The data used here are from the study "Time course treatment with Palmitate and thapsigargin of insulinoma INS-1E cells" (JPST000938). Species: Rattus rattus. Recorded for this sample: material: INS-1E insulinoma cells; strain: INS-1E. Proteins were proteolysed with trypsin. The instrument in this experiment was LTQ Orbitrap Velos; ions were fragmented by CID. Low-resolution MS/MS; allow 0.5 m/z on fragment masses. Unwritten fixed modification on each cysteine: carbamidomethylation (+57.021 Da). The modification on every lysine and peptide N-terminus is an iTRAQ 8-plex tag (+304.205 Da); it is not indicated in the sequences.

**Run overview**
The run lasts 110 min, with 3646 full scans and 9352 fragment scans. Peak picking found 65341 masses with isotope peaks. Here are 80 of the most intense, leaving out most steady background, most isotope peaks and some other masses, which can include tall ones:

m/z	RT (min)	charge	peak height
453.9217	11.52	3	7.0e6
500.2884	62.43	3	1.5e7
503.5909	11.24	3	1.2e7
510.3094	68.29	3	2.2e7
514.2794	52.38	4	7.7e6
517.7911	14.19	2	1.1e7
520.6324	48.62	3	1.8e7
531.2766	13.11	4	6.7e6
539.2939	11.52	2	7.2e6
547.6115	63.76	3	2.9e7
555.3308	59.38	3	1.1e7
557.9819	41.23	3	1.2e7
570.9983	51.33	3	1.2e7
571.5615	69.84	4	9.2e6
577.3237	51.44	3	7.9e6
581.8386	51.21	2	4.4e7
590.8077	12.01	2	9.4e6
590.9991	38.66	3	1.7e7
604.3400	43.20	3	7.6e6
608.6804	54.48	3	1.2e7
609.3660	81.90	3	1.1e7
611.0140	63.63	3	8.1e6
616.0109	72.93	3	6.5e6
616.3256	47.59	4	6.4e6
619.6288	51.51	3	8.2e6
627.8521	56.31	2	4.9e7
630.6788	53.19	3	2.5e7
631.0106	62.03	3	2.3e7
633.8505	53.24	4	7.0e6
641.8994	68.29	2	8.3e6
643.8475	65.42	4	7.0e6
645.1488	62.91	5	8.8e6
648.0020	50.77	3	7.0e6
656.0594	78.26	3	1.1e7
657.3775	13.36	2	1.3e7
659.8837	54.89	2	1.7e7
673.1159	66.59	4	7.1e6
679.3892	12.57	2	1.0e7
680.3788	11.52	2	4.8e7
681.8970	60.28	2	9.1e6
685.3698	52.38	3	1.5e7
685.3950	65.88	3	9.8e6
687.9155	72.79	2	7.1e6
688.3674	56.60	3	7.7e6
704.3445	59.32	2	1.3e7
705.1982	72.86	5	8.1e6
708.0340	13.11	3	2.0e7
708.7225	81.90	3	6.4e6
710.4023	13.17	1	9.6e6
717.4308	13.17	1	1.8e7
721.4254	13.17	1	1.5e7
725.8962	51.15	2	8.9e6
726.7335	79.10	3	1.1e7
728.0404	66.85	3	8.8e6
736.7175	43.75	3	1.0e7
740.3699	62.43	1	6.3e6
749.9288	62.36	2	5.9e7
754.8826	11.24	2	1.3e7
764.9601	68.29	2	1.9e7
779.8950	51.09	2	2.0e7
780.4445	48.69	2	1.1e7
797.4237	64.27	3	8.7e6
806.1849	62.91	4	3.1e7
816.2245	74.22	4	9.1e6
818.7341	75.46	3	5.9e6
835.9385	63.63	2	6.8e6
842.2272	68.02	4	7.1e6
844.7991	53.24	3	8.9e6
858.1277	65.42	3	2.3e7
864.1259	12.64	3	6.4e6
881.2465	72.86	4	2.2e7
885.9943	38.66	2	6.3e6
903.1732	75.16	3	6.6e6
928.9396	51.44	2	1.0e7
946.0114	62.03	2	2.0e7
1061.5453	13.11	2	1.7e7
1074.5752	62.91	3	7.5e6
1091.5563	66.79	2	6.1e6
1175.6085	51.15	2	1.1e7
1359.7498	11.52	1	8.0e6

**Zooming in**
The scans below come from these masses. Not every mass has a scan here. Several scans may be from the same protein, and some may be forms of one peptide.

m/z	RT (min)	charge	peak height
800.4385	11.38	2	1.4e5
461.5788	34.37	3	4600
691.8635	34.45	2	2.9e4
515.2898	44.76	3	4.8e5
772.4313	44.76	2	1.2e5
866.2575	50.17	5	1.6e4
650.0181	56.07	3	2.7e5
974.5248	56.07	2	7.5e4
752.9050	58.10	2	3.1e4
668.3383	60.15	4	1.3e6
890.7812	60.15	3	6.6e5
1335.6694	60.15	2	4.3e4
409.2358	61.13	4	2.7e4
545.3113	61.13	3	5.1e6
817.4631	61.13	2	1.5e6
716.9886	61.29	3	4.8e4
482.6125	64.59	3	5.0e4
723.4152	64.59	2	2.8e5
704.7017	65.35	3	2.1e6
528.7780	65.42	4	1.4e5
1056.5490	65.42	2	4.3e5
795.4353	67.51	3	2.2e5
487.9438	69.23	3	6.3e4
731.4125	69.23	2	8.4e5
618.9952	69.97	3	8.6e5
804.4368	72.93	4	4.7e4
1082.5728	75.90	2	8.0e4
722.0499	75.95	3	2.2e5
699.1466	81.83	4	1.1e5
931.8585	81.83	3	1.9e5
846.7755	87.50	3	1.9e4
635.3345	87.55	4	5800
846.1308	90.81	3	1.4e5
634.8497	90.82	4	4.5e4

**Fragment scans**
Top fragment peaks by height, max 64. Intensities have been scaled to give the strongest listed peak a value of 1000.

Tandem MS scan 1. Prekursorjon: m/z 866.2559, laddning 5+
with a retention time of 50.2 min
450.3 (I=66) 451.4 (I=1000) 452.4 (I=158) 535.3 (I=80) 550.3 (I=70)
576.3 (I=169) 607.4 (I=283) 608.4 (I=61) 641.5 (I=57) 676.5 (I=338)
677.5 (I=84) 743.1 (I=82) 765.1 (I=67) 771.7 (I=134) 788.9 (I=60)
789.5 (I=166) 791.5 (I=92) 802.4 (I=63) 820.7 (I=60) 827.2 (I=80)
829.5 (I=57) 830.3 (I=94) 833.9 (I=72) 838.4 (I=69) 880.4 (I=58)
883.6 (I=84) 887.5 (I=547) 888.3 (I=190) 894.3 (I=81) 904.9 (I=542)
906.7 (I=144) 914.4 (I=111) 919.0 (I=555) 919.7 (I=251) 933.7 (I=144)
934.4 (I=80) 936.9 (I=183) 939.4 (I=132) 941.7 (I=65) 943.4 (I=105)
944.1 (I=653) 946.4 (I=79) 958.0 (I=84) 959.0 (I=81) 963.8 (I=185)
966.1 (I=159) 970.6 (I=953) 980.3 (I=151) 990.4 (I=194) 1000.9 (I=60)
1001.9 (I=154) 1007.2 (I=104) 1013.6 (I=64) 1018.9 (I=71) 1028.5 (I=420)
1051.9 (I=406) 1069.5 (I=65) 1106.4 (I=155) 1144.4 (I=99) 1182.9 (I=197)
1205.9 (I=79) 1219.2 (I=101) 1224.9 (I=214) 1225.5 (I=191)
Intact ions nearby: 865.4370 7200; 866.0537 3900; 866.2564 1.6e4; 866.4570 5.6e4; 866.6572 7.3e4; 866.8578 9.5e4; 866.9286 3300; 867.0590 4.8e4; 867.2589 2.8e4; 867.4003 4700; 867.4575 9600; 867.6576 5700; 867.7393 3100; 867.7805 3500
Annotated peaks: no assignments
Proposed peptides: unidentified

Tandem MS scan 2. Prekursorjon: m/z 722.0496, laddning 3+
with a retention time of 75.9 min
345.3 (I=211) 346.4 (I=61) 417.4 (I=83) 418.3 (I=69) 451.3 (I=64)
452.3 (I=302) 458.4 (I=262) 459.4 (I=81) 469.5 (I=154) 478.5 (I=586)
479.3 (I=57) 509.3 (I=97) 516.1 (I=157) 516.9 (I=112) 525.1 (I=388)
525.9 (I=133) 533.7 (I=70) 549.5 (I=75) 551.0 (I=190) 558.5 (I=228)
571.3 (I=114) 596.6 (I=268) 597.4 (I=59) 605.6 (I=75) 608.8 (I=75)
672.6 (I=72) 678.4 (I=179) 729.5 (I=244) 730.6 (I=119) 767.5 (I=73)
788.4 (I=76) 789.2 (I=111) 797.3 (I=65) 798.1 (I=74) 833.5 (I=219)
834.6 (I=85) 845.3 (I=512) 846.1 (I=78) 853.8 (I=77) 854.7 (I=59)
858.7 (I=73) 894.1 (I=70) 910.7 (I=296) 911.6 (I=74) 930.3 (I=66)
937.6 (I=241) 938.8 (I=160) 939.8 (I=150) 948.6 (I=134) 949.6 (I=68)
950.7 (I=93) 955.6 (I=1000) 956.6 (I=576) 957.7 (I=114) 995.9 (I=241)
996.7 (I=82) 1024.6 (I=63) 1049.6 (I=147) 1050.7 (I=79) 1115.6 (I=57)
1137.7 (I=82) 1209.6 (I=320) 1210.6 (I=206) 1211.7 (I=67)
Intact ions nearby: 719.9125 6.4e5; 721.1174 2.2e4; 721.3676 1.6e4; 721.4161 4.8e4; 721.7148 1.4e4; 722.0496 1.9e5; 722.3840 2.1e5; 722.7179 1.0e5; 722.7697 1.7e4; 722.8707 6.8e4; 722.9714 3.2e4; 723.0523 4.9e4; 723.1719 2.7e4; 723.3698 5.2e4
Annotated peaks: {"y3": 345.3, "b5^2+": 417.4, "b1": 452.3, "y4": 458.4, "y4 M+1": 459.4, "y9-H2O^2+": 469.5, "y9^2+": 478.5, "b2": 509.3, "y10-H2O^2+": 549.5, "y10^2+": 558.5, "b8-H2O^2+": 596.6, "b8^2+": 605.6, "y6": 672.6, "y7": 729.5, "y7 M+1": 730.6, "b5": 833.5, "b5 M+1": 834.6, "b13-H2O^2+": 845.3, "y8": 858.7, "b14^2+": 910.7, "y9-H2O": 937.6, "y9-H2O M+1": 938.8, "b6": 948.6, "b6 M+1": 949.6, "y9": 955.6, "y9 M+1": 956.6, "b16^2+": 995.9, "b7": 1049.6, "b7 M+1": 1050.7, "y10": 1115.6, "b8": 1209.6, "b8 M+1": 1210.6}
Proposed peptides:
1. FGPNLDTCPEGTILGLR	firm

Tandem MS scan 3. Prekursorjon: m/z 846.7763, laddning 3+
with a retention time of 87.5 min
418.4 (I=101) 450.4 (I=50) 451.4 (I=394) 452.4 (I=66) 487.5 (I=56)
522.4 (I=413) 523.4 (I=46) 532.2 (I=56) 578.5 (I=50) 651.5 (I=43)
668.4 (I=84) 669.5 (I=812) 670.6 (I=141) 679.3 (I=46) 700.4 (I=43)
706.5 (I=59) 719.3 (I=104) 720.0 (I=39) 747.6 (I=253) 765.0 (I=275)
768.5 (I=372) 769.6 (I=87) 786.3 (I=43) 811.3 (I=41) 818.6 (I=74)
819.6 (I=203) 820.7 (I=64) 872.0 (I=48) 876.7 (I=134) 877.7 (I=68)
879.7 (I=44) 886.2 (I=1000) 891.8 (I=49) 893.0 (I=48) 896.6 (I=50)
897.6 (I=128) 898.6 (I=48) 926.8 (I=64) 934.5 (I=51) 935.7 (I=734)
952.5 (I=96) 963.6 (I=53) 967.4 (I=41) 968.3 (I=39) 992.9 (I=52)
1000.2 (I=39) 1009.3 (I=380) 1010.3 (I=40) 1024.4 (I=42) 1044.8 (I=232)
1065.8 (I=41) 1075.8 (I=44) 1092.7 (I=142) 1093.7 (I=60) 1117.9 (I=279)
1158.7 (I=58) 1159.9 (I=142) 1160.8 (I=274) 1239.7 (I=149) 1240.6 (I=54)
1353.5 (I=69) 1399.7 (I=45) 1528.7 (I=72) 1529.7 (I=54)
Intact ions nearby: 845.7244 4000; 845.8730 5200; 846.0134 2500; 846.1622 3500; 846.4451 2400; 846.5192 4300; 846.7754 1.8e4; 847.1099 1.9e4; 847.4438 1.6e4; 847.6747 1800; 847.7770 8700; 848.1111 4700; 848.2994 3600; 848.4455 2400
Annotated peaks: {"b1": 418.4, "y1": 451.4, "y1 M+1": 452.4, "y2": 522.4, "y2 M+1": 523.4, "b2": 578.5, "y3-H2O": 651.5, "y3": 669.5, "y3 M+1": 670.6, "b9^2+": 700.4, "b3": 706.5, "b10^2+": 765.0, "y4": 768.5, "y4 M+1": 769.6, "b4": 819.6, "b4 M+1": 820.7, "b12^2+": 886.2, "y5": 897.6, "y5 M+1": 898.6, "b13^2+": 935.7, "b6": 963.6, "b14-H2O^2+": 1000.2, "b14^2+": 1009.3, "b15^2+": 1044.8, "b7": 1092.7, "b7 M+1": 1093.7, "b8": 1239.7, "b8 M+1": 1240.6, "b9": 1399.7, "b10": 1528.7, "b10 M+1": 1529.7}
Proposed peptides:
1. LCQLGSEFCELEVFAK	firm

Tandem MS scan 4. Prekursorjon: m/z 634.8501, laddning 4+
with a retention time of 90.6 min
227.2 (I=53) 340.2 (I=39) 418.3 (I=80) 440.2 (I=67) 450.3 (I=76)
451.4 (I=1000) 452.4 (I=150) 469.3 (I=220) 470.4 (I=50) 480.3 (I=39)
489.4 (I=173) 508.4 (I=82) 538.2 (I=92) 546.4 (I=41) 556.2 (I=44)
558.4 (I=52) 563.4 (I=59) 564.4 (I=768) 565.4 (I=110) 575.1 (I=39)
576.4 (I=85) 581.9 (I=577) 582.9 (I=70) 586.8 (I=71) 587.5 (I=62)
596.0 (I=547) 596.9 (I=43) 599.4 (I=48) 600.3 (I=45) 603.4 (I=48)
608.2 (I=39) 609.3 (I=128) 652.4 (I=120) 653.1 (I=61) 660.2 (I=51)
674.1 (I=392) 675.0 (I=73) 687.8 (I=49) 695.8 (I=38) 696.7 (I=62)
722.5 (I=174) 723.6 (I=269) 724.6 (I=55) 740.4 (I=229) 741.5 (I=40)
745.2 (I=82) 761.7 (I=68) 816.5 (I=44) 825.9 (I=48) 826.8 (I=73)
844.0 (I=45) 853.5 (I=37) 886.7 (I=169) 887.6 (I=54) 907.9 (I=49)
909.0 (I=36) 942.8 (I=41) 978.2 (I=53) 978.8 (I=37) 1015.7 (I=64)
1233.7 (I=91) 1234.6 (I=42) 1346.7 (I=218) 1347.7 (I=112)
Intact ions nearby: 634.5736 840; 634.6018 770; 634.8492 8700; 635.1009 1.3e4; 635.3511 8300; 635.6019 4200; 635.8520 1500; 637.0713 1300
Annotated peaks: {"b1": 418.3, "y1": 451.4, "y1 M+1": 452.4, "b2": 489.4, "b6^2+": 508.4, "y2-H2O": 546.4, "b3-H2O": 558.4, "y2": 564.4, "y2 M+1": 565.4, "b3": 576.4, "b7^2+": 581.9, "y8^2+": 596.0, "y9^2+": 652.4, "b9^2+": 674.1, "y4": 722.5, "b4": 723.6, "b4 M+1": 724.6, "y11^2+": 761.7, "b5": 886.7, "b5 M+1": 887.6, "b15-H2O^2+": 978.2, "b8": 1233.7, "b8 M+1": 1234.6, "b9": 1346.7, "b9 M+1": 1347.7}
Proposed peptides:
1. LASFYEM(ox)AIPEIESAIK	firm

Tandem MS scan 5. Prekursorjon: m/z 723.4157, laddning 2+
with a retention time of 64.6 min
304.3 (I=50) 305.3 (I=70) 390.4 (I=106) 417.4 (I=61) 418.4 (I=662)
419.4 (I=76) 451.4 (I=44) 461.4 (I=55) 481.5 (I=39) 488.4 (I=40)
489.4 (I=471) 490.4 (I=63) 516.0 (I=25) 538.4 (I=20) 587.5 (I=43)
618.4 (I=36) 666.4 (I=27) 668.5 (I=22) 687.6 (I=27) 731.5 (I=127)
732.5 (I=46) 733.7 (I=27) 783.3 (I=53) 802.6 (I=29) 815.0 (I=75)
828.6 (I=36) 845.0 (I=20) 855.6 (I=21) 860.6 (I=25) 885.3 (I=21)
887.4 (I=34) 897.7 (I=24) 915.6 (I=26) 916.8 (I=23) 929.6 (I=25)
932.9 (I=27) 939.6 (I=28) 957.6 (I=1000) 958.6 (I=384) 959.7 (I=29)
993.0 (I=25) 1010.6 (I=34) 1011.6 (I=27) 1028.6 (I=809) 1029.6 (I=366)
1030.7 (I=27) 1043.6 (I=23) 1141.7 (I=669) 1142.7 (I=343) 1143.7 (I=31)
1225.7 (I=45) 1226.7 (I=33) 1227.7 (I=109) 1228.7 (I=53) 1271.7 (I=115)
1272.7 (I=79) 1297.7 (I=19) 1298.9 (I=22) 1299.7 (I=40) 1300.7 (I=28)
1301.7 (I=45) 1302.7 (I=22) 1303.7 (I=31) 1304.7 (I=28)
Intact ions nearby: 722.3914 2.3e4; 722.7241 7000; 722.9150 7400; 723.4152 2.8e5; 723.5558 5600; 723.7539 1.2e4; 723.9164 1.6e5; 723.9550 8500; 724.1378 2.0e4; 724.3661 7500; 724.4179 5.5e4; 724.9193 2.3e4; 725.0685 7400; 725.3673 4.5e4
Annotated peaks: {"a1": 390.4, "b1": 418.4, "b1 M+1": 419.4, "a2": 461.4, "b2": 489.4, "b2 M+1": 490.4, "y5": 618.4, "a4": 687.6, "y6": 731.5, "y6 M+1": 732.5, "b5": 828.6, "y7": 860.6, "b6-H2O": 897.7, "b6": 915.6, "y8-H2O": 939.6, "y8": 957.6, "y8 M+1": 958.6, "y9-H2O": 1010.6, "y9": 1028.6, "y9 M+1": 1029.6, "b7": 1043.6, "b9": 1271.7, "b9 M+1": 1272.7}
Proposed peptides:
1. LAPELSQLDR	firm

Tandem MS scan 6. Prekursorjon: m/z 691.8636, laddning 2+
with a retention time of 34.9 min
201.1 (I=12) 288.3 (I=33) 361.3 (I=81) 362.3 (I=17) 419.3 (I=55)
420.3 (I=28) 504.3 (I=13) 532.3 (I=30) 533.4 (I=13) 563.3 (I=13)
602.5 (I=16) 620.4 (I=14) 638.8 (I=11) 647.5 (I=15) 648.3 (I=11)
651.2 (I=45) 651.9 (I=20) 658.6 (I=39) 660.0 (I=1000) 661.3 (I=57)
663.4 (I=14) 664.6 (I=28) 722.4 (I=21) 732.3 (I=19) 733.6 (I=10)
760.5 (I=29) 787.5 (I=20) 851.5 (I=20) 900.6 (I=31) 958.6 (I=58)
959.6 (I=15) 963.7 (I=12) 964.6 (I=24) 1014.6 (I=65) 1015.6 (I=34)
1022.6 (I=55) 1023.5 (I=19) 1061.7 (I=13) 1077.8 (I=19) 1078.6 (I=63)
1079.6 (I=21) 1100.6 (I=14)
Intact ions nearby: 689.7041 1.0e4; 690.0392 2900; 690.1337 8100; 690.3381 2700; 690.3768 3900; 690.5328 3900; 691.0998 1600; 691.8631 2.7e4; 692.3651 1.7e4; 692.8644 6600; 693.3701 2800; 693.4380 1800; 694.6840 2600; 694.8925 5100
Annotated peaks: {"y3": 361.3, "y3 M+1": 362.3, "b1": 419.3, "b2": 532.3, "b2 M+1": 533.4, "y6": 722.4, "b4": 760.5, "y7": 851.5, "y8": 964.6, "b6": 1022.6, "b6 M+1": 1023.5}
Proposed peptides:
1. NLEVM(ox)DSVR	good

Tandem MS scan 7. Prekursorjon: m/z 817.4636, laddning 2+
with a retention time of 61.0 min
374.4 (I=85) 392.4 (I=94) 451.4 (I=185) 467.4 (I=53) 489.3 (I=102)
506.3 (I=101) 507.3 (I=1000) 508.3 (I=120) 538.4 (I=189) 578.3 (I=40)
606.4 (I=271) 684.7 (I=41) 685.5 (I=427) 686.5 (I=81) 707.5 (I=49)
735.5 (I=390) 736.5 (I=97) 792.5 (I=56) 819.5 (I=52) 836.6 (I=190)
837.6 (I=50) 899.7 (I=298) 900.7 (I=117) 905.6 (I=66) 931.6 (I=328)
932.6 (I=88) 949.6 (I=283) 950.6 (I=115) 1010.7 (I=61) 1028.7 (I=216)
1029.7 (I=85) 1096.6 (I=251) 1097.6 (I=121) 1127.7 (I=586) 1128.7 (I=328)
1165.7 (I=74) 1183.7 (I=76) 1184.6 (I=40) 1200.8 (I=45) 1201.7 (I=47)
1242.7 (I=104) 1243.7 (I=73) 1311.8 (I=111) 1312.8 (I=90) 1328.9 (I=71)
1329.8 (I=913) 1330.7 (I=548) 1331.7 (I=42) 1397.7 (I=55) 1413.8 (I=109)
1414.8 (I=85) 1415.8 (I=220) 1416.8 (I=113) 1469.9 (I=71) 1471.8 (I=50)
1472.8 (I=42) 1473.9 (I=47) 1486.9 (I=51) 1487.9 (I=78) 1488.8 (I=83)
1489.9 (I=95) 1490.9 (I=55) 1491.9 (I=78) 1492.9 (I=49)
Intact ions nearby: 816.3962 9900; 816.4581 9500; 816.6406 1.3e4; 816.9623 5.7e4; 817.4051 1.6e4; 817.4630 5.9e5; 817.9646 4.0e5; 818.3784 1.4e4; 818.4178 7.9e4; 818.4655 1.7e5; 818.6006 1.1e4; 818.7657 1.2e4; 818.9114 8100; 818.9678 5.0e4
Annotated peaks: {"b1": 392.4, "y1": 451.4, "b2-H2O": 489.3, "b2": 507.3, "b2 M+1": 508.3, "y2": 538.4, "a3": 578.3, "b3": 606.4, "y3": 685.5, "y3 M+1": 686.5, "a4": 707.5, "b4": 735.5, "b4 M+1": 736.5, "b5-NH3": 819.5, "b5": 836.6, "b5 M+1": 837.6, "y5": 899.7, "y5 M+1": 900.7, "b6-H2O": 931.6, "b6-H2O M+1": 932.6, "b6": 949.6, "b6 M+1": 950.6, "y6-H2O": 1010.7, "y6": 1028.7, "y6 M+1": 1029.7, "b7": 1096.6, "b7 M+1": 1097.6, "y7": 1127.7, "y7 M+1": 1128.7, "b8-H2O": 1165.7, "b8": 1183.7, "b8 M+1": 1184.6, "y8": 1242.7, "y8 M+1": 1243.7}
Proposed peptides:
1. SDVETIFSK	firm

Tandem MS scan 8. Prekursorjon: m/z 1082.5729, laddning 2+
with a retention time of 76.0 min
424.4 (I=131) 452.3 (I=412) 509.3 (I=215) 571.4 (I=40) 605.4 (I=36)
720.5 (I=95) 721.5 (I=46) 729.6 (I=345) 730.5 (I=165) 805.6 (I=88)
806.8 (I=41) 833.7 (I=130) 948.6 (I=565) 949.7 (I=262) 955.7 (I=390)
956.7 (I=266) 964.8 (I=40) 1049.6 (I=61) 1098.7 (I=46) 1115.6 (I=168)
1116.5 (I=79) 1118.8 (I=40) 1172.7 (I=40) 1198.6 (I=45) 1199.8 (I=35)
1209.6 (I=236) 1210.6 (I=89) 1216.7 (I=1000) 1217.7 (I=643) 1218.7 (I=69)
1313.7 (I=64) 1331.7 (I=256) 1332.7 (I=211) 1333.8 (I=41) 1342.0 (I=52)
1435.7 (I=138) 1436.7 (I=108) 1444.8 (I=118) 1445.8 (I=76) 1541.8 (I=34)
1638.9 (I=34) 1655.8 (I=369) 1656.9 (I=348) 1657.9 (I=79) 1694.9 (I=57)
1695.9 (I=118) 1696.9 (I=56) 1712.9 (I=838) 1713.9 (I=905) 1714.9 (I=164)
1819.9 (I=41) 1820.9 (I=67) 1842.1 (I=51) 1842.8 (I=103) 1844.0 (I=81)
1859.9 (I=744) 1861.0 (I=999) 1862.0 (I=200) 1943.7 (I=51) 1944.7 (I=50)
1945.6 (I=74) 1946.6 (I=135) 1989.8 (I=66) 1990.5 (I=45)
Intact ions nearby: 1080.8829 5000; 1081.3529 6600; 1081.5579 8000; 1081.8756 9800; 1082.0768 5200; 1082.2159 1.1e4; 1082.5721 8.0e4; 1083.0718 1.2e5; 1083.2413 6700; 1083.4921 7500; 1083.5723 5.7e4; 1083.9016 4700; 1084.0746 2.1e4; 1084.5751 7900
The same neutral mass as scan 2, in a different charge state and at about the same time. The peaks in common include scan 2's b2, b5, b6, b7, b8, y7, y9 and y10.
Annotated peaks: {"a1": 424.4, "b1": 452.3, "b2": 509.3, "y5": 571.4, "b4": 720.5, "b4 M+1": 721.5, "y7": 729.6, "y7 M+1": 730.5, "a5": 805.6, "b5": 833.7, "b6": 948.6, "b6 M+1": 949.7, "y9": 955.7, "y9 M+1": 956.7, "b7": 1049.6, "y10-NH3": 1098.7, "y10": 1115.6, "y10 M+1": 1116.5, "y11-H2O": 1198.6, "y11-H2O M+1": 1199.8, "b8": 1209.6, "b8 M+1": 1210.6, "y11": 1216.7, "y11 M+1": 1217.7, "y12-H2O": 1313.7, "y12": 1331.7, "y12 M+1": 1332.7, "b10": 1435.7, "b10 M+1": 1436.7, "y13": 1444.8, "y13 M+1": 1445.8, "y14-NH3": 1541.8, "y15-NH3": 1638.9, "y15": 1655.8, "y15 M+1": 1656.9, "y16-H2O": 1694.9, "y16-NH3": 1695.9, "y16-NH3 M+1": 1696.9, "y16": 1712.9, "y16 M+1": 1713.9, "b14": 1819.9, "b15-NH3": 1859.9, "b15-NH3 M+1": 1861.0}
Proposed peptides:
1. FGPNLDTCPEGTILGLR	firm

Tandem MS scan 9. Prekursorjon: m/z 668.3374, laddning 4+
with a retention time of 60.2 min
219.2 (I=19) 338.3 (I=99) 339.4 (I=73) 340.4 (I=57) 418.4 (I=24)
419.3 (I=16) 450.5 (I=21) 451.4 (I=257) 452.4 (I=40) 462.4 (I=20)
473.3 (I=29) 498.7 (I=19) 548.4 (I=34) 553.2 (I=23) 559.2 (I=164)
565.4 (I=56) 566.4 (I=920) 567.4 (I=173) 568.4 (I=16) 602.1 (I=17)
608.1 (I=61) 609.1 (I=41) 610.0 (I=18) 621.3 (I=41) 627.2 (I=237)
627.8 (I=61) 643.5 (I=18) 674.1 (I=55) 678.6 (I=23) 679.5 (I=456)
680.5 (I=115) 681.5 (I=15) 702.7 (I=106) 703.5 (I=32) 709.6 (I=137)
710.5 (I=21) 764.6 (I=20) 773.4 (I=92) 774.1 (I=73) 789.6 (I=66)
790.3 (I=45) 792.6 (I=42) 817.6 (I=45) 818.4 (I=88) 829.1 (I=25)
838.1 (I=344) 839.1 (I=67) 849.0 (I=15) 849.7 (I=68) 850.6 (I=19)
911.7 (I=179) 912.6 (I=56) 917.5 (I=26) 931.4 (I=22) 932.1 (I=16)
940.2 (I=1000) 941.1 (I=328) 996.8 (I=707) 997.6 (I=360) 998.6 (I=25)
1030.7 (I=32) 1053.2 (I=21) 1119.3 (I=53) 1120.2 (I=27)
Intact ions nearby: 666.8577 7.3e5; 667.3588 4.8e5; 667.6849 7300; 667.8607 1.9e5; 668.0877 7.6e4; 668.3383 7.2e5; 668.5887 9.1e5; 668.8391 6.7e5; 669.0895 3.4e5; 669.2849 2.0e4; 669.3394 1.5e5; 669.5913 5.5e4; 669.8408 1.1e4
Annotated peaks: {"y1": 451.4, "y1 M+1": 452.4, "y2": 566.4, "y2 M+1": 567.4, "b8^2+": 674.1, "y3": 679.5, "y3 M+1": 680.5, "b9^2+": 709.6, "b10^2+": 773.4, "y4": 792.6, "b11^2+": 838.1, "b12^2+": 911.7, "b13^2+": 940.2, "y6 or b14^2+": 996.8, "b15^2+": 1053.2}
Proposed peptides:
1. DRYM(ox)SPM(ox)EAQEFGILDK	firm

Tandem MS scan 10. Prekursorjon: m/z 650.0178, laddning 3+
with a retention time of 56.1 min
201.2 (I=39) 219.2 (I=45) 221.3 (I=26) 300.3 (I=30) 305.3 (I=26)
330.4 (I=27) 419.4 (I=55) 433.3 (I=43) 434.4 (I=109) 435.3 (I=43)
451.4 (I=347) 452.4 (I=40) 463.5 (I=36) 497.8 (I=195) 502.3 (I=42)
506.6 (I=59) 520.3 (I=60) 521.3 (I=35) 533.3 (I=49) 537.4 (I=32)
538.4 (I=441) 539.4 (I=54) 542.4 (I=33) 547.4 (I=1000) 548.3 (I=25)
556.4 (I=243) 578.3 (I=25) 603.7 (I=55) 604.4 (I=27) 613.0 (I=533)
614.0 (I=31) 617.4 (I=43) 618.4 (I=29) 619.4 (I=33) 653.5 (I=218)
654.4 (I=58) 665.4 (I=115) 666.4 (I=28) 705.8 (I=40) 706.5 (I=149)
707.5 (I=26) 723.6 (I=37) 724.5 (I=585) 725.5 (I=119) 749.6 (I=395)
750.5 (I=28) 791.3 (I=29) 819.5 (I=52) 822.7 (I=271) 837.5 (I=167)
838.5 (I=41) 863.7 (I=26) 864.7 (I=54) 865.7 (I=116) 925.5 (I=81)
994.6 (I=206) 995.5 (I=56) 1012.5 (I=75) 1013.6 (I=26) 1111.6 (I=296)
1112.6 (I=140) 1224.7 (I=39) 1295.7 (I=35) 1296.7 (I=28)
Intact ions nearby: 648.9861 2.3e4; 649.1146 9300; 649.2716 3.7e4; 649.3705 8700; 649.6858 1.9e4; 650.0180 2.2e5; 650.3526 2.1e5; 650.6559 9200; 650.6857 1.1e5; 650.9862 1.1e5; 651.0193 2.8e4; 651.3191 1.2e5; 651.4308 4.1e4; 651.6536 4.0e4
Annotated peaks: {"y5^2+": 419.4, "y1-H2O": 433.3, "b1": 434.4, "b1 M+1": 435.3, "y1": 451.4, "y1 M+1": 452.4, "b6^2+": 463.5, "b7-H2O^2+": 497.8, "y2": 538.4, "y2 M+1": 539.4, "b8-H2O^2+": 547.4, "b8^2+": 556.4, "b3": 578.3, "b9^2+": 613.0, "y3": 653.5, "y3 M+1": 654.4, "b4": 665.4, "b4 M+1": 666.4, "y4": 724.5, "y4 M+1": 725.5, "b12^2+": 749.6, "y5-H2O": 819.5, "y5": 837.5, "y5 M+1": 838.5, "b6": 925.5, "b7-H2O": 994.6, "b7-H2O M+1": 995.5, "b7": 1012.5, "b7 M+1": 1013.6, "b8": 1111.6, "b8 M+1": 1112.6, "b9": 1224.7, "b10": 1295.7, "b10 M+1": 1296.7}
Proposed peptides:
1. ESGSPYSVLADSK	firm

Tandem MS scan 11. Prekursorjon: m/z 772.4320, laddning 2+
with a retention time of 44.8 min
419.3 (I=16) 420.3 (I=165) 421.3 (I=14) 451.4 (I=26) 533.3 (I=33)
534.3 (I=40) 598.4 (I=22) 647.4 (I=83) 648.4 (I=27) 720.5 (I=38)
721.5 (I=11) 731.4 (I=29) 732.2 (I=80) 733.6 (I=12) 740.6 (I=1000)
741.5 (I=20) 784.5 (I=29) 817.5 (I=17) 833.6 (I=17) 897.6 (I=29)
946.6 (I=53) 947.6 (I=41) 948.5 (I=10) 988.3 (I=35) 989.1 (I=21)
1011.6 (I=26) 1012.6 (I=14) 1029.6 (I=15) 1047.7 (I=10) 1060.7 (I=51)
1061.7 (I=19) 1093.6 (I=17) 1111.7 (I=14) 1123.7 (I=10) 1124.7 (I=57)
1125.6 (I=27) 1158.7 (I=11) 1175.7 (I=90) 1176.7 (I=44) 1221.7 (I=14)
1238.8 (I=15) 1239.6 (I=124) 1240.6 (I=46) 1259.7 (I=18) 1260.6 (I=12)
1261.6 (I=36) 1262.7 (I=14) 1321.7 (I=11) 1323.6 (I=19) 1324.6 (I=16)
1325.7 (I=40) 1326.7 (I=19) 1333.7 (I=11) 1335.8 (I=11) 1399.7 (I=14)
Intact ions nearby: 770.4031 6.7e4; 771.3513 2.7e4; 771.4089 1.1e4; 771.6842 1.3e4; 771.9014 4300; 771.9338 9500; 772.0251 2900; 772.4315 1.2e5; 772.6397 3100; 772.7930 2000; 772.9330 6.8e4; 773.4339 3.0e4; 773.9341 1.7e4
Annotated peaks: {"b1": 420.3, "b1 M+1": 421.3, "y1": 451.4, "b2": 533.3, "y2": 598.4, "b3": 647.4, "b3 M+1": 648.4, "y4": 784.5, "b5": 817.5, "y5": 897.6, "b6": 946.6, "b6 M+1": 947.6, "y6": 1011.6, "y6 M+1": 1012.6, "b7": 1093.6, "y7": 1124.7, "y7 M+1": 1125.6}
Proposed peptides:
1. DLNLGEM(ox)K	firm

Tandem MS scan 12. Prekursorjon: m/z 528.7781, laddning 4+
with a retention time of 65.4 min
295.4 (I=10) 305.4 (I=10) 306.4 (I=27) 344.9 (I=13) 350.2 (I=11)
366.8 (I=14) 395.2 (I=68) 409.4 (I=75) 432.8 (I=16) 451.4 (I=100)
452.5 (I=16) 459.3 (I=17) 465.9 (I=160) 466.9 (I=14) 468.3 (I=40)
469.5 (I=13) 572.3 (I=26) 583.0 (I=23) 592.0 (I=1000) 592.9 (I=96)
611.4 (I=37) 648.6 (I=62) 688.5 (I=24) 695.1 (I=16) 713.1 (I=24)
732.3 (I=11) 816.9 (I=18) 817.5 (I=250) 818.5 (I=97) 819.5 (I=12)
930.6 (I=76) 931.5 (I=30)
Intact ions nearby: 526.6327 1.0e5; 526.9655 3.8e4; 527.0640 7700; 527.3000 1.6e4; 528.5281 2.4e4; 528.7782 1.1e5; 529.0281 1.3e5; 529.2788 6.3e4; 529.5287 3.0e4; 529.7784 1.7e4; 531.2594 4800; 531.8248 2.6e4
Annotated peaks: {"y2^2+": 306.4, "b4^2+": 409.4, "y1": 451.4, "y1 M+1": 452.5, "b5^2+": 465.9, "b1": 468.3, "b1 M+1": 469.5, "y7-H2O^2+": 583.0, "y7^2+": 592.0, "y2": 611.4, "y8^2+": 648.6, "b3": 688.5, "y9^2+": 713.1, "b4": 817.5, "b4 M+1": 818.5, "b5": 930.6, "b5 M+1": 931.5}
Proposed peptides:
1. YGYEIPVDM(ox)LCK	firm

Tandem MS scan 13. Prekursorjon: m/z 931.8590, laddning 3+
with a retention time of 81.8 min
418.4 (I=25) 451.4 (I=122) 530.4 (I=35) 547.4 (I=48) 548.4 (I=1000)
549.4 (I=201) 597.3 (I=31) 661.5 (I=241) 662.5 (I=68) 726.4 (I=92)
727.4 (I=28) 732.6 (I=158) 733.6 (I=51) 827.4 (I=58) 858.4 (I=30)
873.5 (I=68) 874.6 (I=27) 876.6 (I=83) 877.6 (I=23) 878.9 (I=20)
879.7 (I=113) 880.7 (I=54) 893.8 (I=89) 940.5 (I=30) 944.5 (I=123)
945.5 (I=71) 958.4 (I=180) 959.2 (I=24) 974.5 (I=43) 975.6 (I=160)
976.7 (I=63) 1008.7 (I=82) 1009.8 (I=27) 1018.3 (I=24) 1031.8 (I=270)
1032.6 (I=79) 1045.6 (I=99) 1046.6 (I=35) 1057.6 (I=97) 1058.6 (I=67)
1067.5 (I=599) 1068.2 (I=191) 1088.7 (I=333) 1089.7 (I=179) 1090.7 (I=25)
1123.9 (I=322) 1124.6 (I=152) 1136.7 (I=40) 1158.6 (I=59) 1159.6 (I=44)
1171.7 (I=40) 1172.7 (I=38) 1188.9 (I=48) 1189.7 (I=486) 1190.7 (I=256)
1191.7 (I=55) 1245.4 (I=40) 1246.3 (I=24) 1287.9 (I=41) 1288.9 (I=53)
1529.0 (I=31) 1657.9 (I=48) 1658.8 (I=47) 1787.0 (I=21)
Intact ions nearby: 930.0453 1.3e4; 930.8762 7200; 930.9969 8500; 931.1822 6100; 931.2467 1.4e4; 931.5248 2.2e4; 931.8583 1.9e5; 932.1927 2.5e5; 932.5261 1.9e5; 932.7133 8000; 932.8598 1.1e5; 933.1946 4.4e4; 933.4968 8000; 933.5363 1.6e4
Annotated peaks: {"b1": 418.4, "y1": 451.4, "y2-H2O": 530.4, "y2": 548.4, "y2 M+1": 549.4, "y3": 661.5, "y3 M+1": 662.5, "y4": 732.6, "y4 M+1": 733.6, "b5": 876.6, "b5 M+1": 877.6, "y5": 879.7, "y5 M+1": 880.7, "b14^2+": 893.8, "b15^2+": 958.4, "b6": 975.6, "b6 M+1": 976.7, "y6": 1008.7, "y6 M+1": 1009.8, "b16^2+": 1031.8, "b17^2+": 1067.5, "b7": 1088.7, "b7 M+1": 1089.7, "b18^2+": 1123.9, "y8": 1136.7, "b8-H2O": 1171.7, "y19^2+": 1188.9, "b8": 1189.7, "b8 M+1": 1190.7, "b11": 1529.0, "b12": 1657.9, "b12 M+1": 1658.8}
Proposed peptides:
1. LGCQIVLTPELEGAEFALPK	firm

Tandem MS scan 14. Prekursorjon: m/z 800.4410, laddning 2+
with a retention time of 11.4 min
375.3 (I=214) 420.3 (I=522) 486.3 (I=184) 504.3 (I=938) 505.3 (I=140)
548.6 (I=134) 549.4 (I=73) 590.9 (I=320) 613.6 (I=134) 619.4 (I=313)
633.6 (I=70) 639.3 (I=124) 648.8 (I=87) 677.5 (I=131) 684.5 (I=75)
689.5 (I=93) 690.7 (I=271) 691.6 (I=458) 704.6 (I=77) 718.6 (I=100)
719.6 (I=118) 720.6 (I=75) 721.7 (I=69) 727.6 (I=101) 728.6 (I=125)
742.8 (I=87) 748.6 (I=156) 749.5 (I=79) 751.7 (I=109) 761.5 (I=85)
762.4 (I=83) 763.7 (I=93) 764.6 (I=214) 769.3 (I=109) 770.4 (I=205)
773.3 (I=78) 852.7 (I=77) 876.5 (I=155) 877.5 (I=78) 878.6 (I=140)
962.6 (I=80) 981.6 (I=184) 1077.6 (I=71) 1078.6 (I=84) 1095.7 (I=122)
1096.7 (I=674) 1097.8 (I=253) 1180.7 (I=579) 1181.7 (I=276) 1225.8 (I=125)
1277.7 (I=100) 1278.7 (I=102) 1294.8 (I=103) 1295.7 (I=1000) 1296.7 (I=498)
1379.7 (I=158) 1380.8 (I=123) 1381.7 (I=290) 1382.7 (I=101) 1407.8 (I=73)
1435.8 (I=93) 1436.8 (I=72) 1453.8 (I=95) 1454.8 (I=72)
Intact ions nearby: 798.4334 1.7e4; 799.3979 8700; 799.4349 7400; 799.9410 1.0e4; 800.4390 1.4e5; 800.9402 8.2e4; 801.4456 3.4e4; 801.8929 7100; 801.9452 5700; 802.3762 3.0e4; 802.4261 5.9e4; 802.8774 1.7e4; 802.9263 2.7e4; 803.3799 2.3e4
Annotated peaks: {"y3": 375.3, "b1": 420.3, "y4": 504.3, "y4 M+1": 505.3, "y7^2+": 590.9, "b5^2+": 613.6, "y5": 619.4, "b7-H2O^2+": 704.6, "y6": 748.6, "y6 M+1": 749.5, "b2": 852.7, "b3": 981.6, "b4-H2O": 1078.6, "b4": 1096.7, "b4 M+1": 1097.8, "y7": 1180.7, "y7 M+1": 1181.7, "b5": 1225.8, "b7-H2O": 1407.8}
Proposed peptides:
1. DKEDEVTR	fair
2. DKEDISER	speculative

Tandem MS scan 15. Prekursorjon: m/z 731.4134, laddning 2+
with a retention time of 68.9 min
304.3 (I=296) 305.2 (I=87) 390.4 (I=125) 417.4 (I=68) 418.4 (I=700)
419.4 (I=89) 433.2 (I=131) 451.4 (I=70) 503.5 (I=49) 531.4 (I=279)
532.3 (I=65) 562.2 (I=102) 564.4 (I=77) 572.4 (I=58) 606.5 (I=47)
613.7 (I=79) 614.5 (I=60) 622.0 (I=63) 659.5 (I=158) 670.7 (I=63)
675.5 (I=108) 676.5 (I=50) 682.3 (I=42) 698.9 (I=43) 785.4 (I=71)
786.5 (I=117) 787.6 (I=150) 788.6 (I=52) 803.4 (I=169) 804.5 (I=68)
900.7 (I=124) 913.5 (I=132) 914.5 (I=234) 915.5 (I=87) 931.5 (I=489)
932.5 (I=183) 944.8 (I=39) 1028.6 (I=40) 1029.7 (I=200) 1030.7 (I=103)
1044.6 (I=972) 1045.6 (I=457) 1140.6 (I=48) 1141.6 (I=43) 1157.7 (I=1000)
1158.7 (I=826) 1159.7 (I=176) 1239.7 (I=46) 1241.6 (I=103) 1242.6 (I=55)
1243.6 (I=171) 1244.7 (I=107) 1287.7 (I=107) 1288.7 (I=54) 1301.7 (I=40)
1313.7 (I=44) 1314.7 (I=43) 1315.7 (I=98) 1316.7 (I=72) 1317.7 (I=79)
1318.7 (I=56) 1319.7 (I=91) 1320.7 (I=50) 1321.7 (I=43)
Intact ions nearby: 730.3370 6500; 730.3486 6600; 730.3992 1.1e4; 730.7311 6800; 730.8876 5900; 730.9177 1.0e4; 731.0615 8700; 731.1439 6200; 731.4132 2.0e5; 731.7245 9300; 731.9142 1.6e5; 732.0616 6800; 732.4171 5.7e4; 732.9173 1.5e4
Annotated peaks: {"y2": 304.3, "a1": 390.4, "b1": 418.4, "b1 M+1": 419.4, "y3": 433.2, "a2": 503.5, "b2": 531.4, "b2 M+1": 532.3, "y4": 562.2, "b3": 659.5, "y5": 675.5, "y5 M+1": 676.5, "y6-H2O": 785.4, "y6-NH3": 786.5, "b4": 787.6, "b4 M+1": 788.6, "y6": 803.4, "y6 M+1": 804.5, "b5": 900.7, "y7-H2O": 913.5, "y7-NH3": 914.5, "y7-NH3 M+1": 915.5, "y7": 931.5, "y7 M+1": 932.5, "b6": 1029.7, "b6 M+1": 1030.7, "y8": 1044.6, "y8 M+1": 1045.6, "b7-H2O": 1140.6, "b8": 1287.7, "b8 M+1": 1288.7}
Proposed peptides:
1. LIQQLEEER	firm

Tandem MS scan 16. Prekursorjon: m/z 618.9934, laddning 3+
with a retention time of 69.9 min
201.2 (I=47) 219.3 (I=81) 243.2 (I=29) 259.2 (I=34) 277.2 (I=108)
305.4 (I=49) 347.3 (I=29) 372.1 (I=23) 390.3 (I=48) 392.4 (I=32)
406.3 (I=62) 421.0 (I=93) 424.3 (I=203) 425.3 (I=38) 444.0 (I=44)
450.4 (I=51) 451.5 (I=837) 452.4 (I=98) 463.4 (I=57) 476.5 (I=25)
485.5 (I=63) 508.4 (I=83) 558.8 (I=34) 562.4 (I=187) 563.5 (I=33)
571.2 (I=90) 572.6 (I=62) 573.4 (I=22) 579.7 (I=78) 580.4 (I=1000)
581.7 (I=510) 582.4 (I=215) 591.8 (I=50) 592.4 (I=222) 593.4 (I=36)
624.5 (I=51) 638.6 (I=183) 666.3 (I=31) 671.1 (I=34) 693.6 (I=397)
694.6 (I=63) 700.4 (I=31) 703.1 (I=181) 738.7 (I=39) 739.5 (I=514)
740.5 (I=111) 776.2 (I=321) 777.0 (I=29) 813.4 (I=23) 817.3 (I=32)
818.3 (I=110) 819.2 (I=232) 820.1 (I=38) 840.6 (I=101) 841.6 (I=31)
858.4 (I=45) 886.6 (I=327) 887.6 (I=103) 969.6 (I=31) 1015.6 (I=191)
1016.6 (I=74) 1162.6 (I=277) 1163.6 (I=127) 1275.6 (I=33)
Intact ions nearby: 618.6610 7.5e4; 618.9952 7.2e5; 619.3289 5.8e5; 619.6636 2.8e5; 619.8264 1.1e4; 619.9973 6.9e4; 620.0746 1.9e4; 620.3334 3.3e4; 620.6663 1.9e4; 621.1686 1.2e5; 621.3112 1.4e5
Annotated peaks: {"y3^2+": 347.3, "b1": 392.4, "y4^2+": 421.0, "b5^2+": 444.0, "y1": 451.5, "y1 M+1": 452.4, "b2": 463.4, "y5-H2O^2+": 476.5, "y5^2+": 485.5, "b6^2+": 508.4, "y6^2+": 558.8, "y2-H2O": 562.4, "y2": 580.4, "b7^2+": 581.7, "b3": 592.4, "b3 M+1": 593.4, "b8^2+": 638.6, "y3": 693.6, "y3 M+1": 694.6, "b9^2+": 703.1, "b4": 739.5, "b4 M+1": 740.5, "y4": 840.6, "y4 M+1": 841.6, "b5": 886.6, "b5 M+1": 887.6, "y5": 969.6, "b6": 1015.6, "b6 M+1": 1016.6, "b7": 1162.6, "b7 M+1": 1163.6, "b8": 1275.6}
Proposed peptides:
1. SAEFFEM(ox)LEK	firm

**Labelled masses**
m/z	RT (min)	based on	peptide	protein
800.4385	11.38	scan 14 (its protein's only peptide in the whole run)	DKEDEVTR (uncertain)	Kdm5a, if the peptide is right (rests on one peptide)
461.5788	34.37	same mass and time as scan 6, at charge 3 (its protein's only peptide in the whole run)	NLEVM(ox)DSVR	Wnt4 (rests on one peptide)
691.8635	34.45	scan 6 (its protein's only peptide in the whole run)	NLEVM(ox)DSVR	Wnt4 (rests on one peptide)
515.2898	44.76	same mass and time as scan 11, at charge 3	DLNLGEM(ox)K	Pdcd4
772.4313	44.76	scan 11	DLNLGEM(ox)K	Pdcd4
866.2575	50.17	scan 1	unassigned	-
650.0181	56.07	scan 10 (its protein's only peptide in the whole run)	ESGSPYSVLADSK	Znf652 (rests on one peptide)
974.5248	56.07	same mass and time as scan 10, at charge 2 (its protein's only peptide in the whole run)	ESGSPYSVLADSK	Znf652 (rests on one peptide)
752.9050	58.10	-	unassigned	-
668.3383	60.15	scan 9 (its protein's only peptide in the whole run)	DRYM(ox)SPM(ox)EAQEFGILDK	Clpp (rests on one peptide)
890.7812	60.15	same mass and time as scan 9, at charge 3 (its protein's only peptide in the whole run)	DRYM(ox)SPM(ox)EAQEFGILDK	Clpp (rests on one peptide)
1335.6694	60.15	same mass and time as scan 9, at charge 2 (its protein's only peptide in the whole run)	DRYM(ox)SPM(ox)EAQEFGILDK	Clpp (rests on one peptide)
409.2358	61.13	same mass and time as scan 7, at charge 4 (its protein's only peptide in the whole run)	SDVETIFSK	Raly (rests on one peptide)
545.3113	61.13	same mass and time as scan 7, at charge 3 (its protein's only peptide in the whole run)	SDVETIFSK	Raly (rests on one peptide)
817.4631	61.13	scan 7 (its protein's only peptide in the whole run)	SDVETIFSK	Raly (rests on one peptide)
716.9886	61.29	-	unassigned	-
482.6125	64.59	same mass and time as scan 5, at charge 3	LAPELSQLDR	Ascc2
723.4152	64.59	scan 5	LAPELSQLDR	Ascc2
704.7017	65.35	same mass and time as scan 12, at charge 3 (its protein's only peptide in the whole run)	YGYEIPVDM(ox)LCK	Psma6 (rests on one peptide)
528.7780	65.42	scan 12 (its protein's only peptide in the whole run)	YGYEIPVDM(ox)LCK	Psma6 (rests on one peptide)
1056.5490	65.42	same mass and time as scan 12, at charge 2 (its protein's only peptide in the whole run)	YGYEIPVDM(ox)LCK	Psma6 (rests on one peptide)
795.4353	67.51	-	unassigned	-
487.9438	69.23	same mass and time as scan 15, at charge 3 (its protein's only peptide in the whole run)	LIQQLEEER	Shtn1 (rests on one peptide)
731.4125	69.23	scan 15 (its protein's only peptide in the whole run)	LIQQLEEER	Shtn1 (rests on one peptide)
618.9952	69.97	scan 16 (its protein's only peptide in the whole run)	SAEFFEM(ox)LEK	Rap1gap2 (rests on one peptide)
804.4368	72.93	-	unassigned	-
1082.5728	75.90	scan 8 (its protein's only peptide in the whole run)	FGPNLDTCPEGTILGLR	Neurl4 (rests on one peptide)
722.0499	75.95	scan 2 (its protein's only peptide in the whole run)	FGPNLDTCPEGTILGLR	Neurl4 (rests on one peptide)
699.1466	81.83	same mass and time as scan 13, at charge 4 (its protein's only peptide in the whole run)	LGCQIVLTPELEGAEFALPK	Fdx2 (rests on one peptide)
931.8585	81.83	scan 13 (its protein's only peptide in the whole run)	LGCQIVLTPELEGAEFALPK	Fdx2 (rests on one peptide)
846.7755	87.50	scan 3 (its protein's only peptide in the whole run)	LCQLGSEFCELEVFAK	Appbp2 (rests on one peptide)
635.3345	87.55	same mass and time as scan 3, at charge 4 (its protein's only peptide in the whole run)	LCQLGSEFCELEVFAK	Appbp2 (rests on one peptide)
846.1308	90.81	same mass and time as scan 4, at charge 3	LASFYEM(ox)AIPEIESAIK	Ascc2
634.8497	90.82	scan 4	LASFYEM(ox)AIPEIESAIK	Ascc2

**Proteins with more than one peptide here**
- Scans 4 and 5: 2 peptides of Activating signal cointegrator 1 complex subunit 2 (Ascc2, A0A8I6ANY1, Rattus norvegicus). These scans cover residues 279-295 and 508-517 of its 749 residues.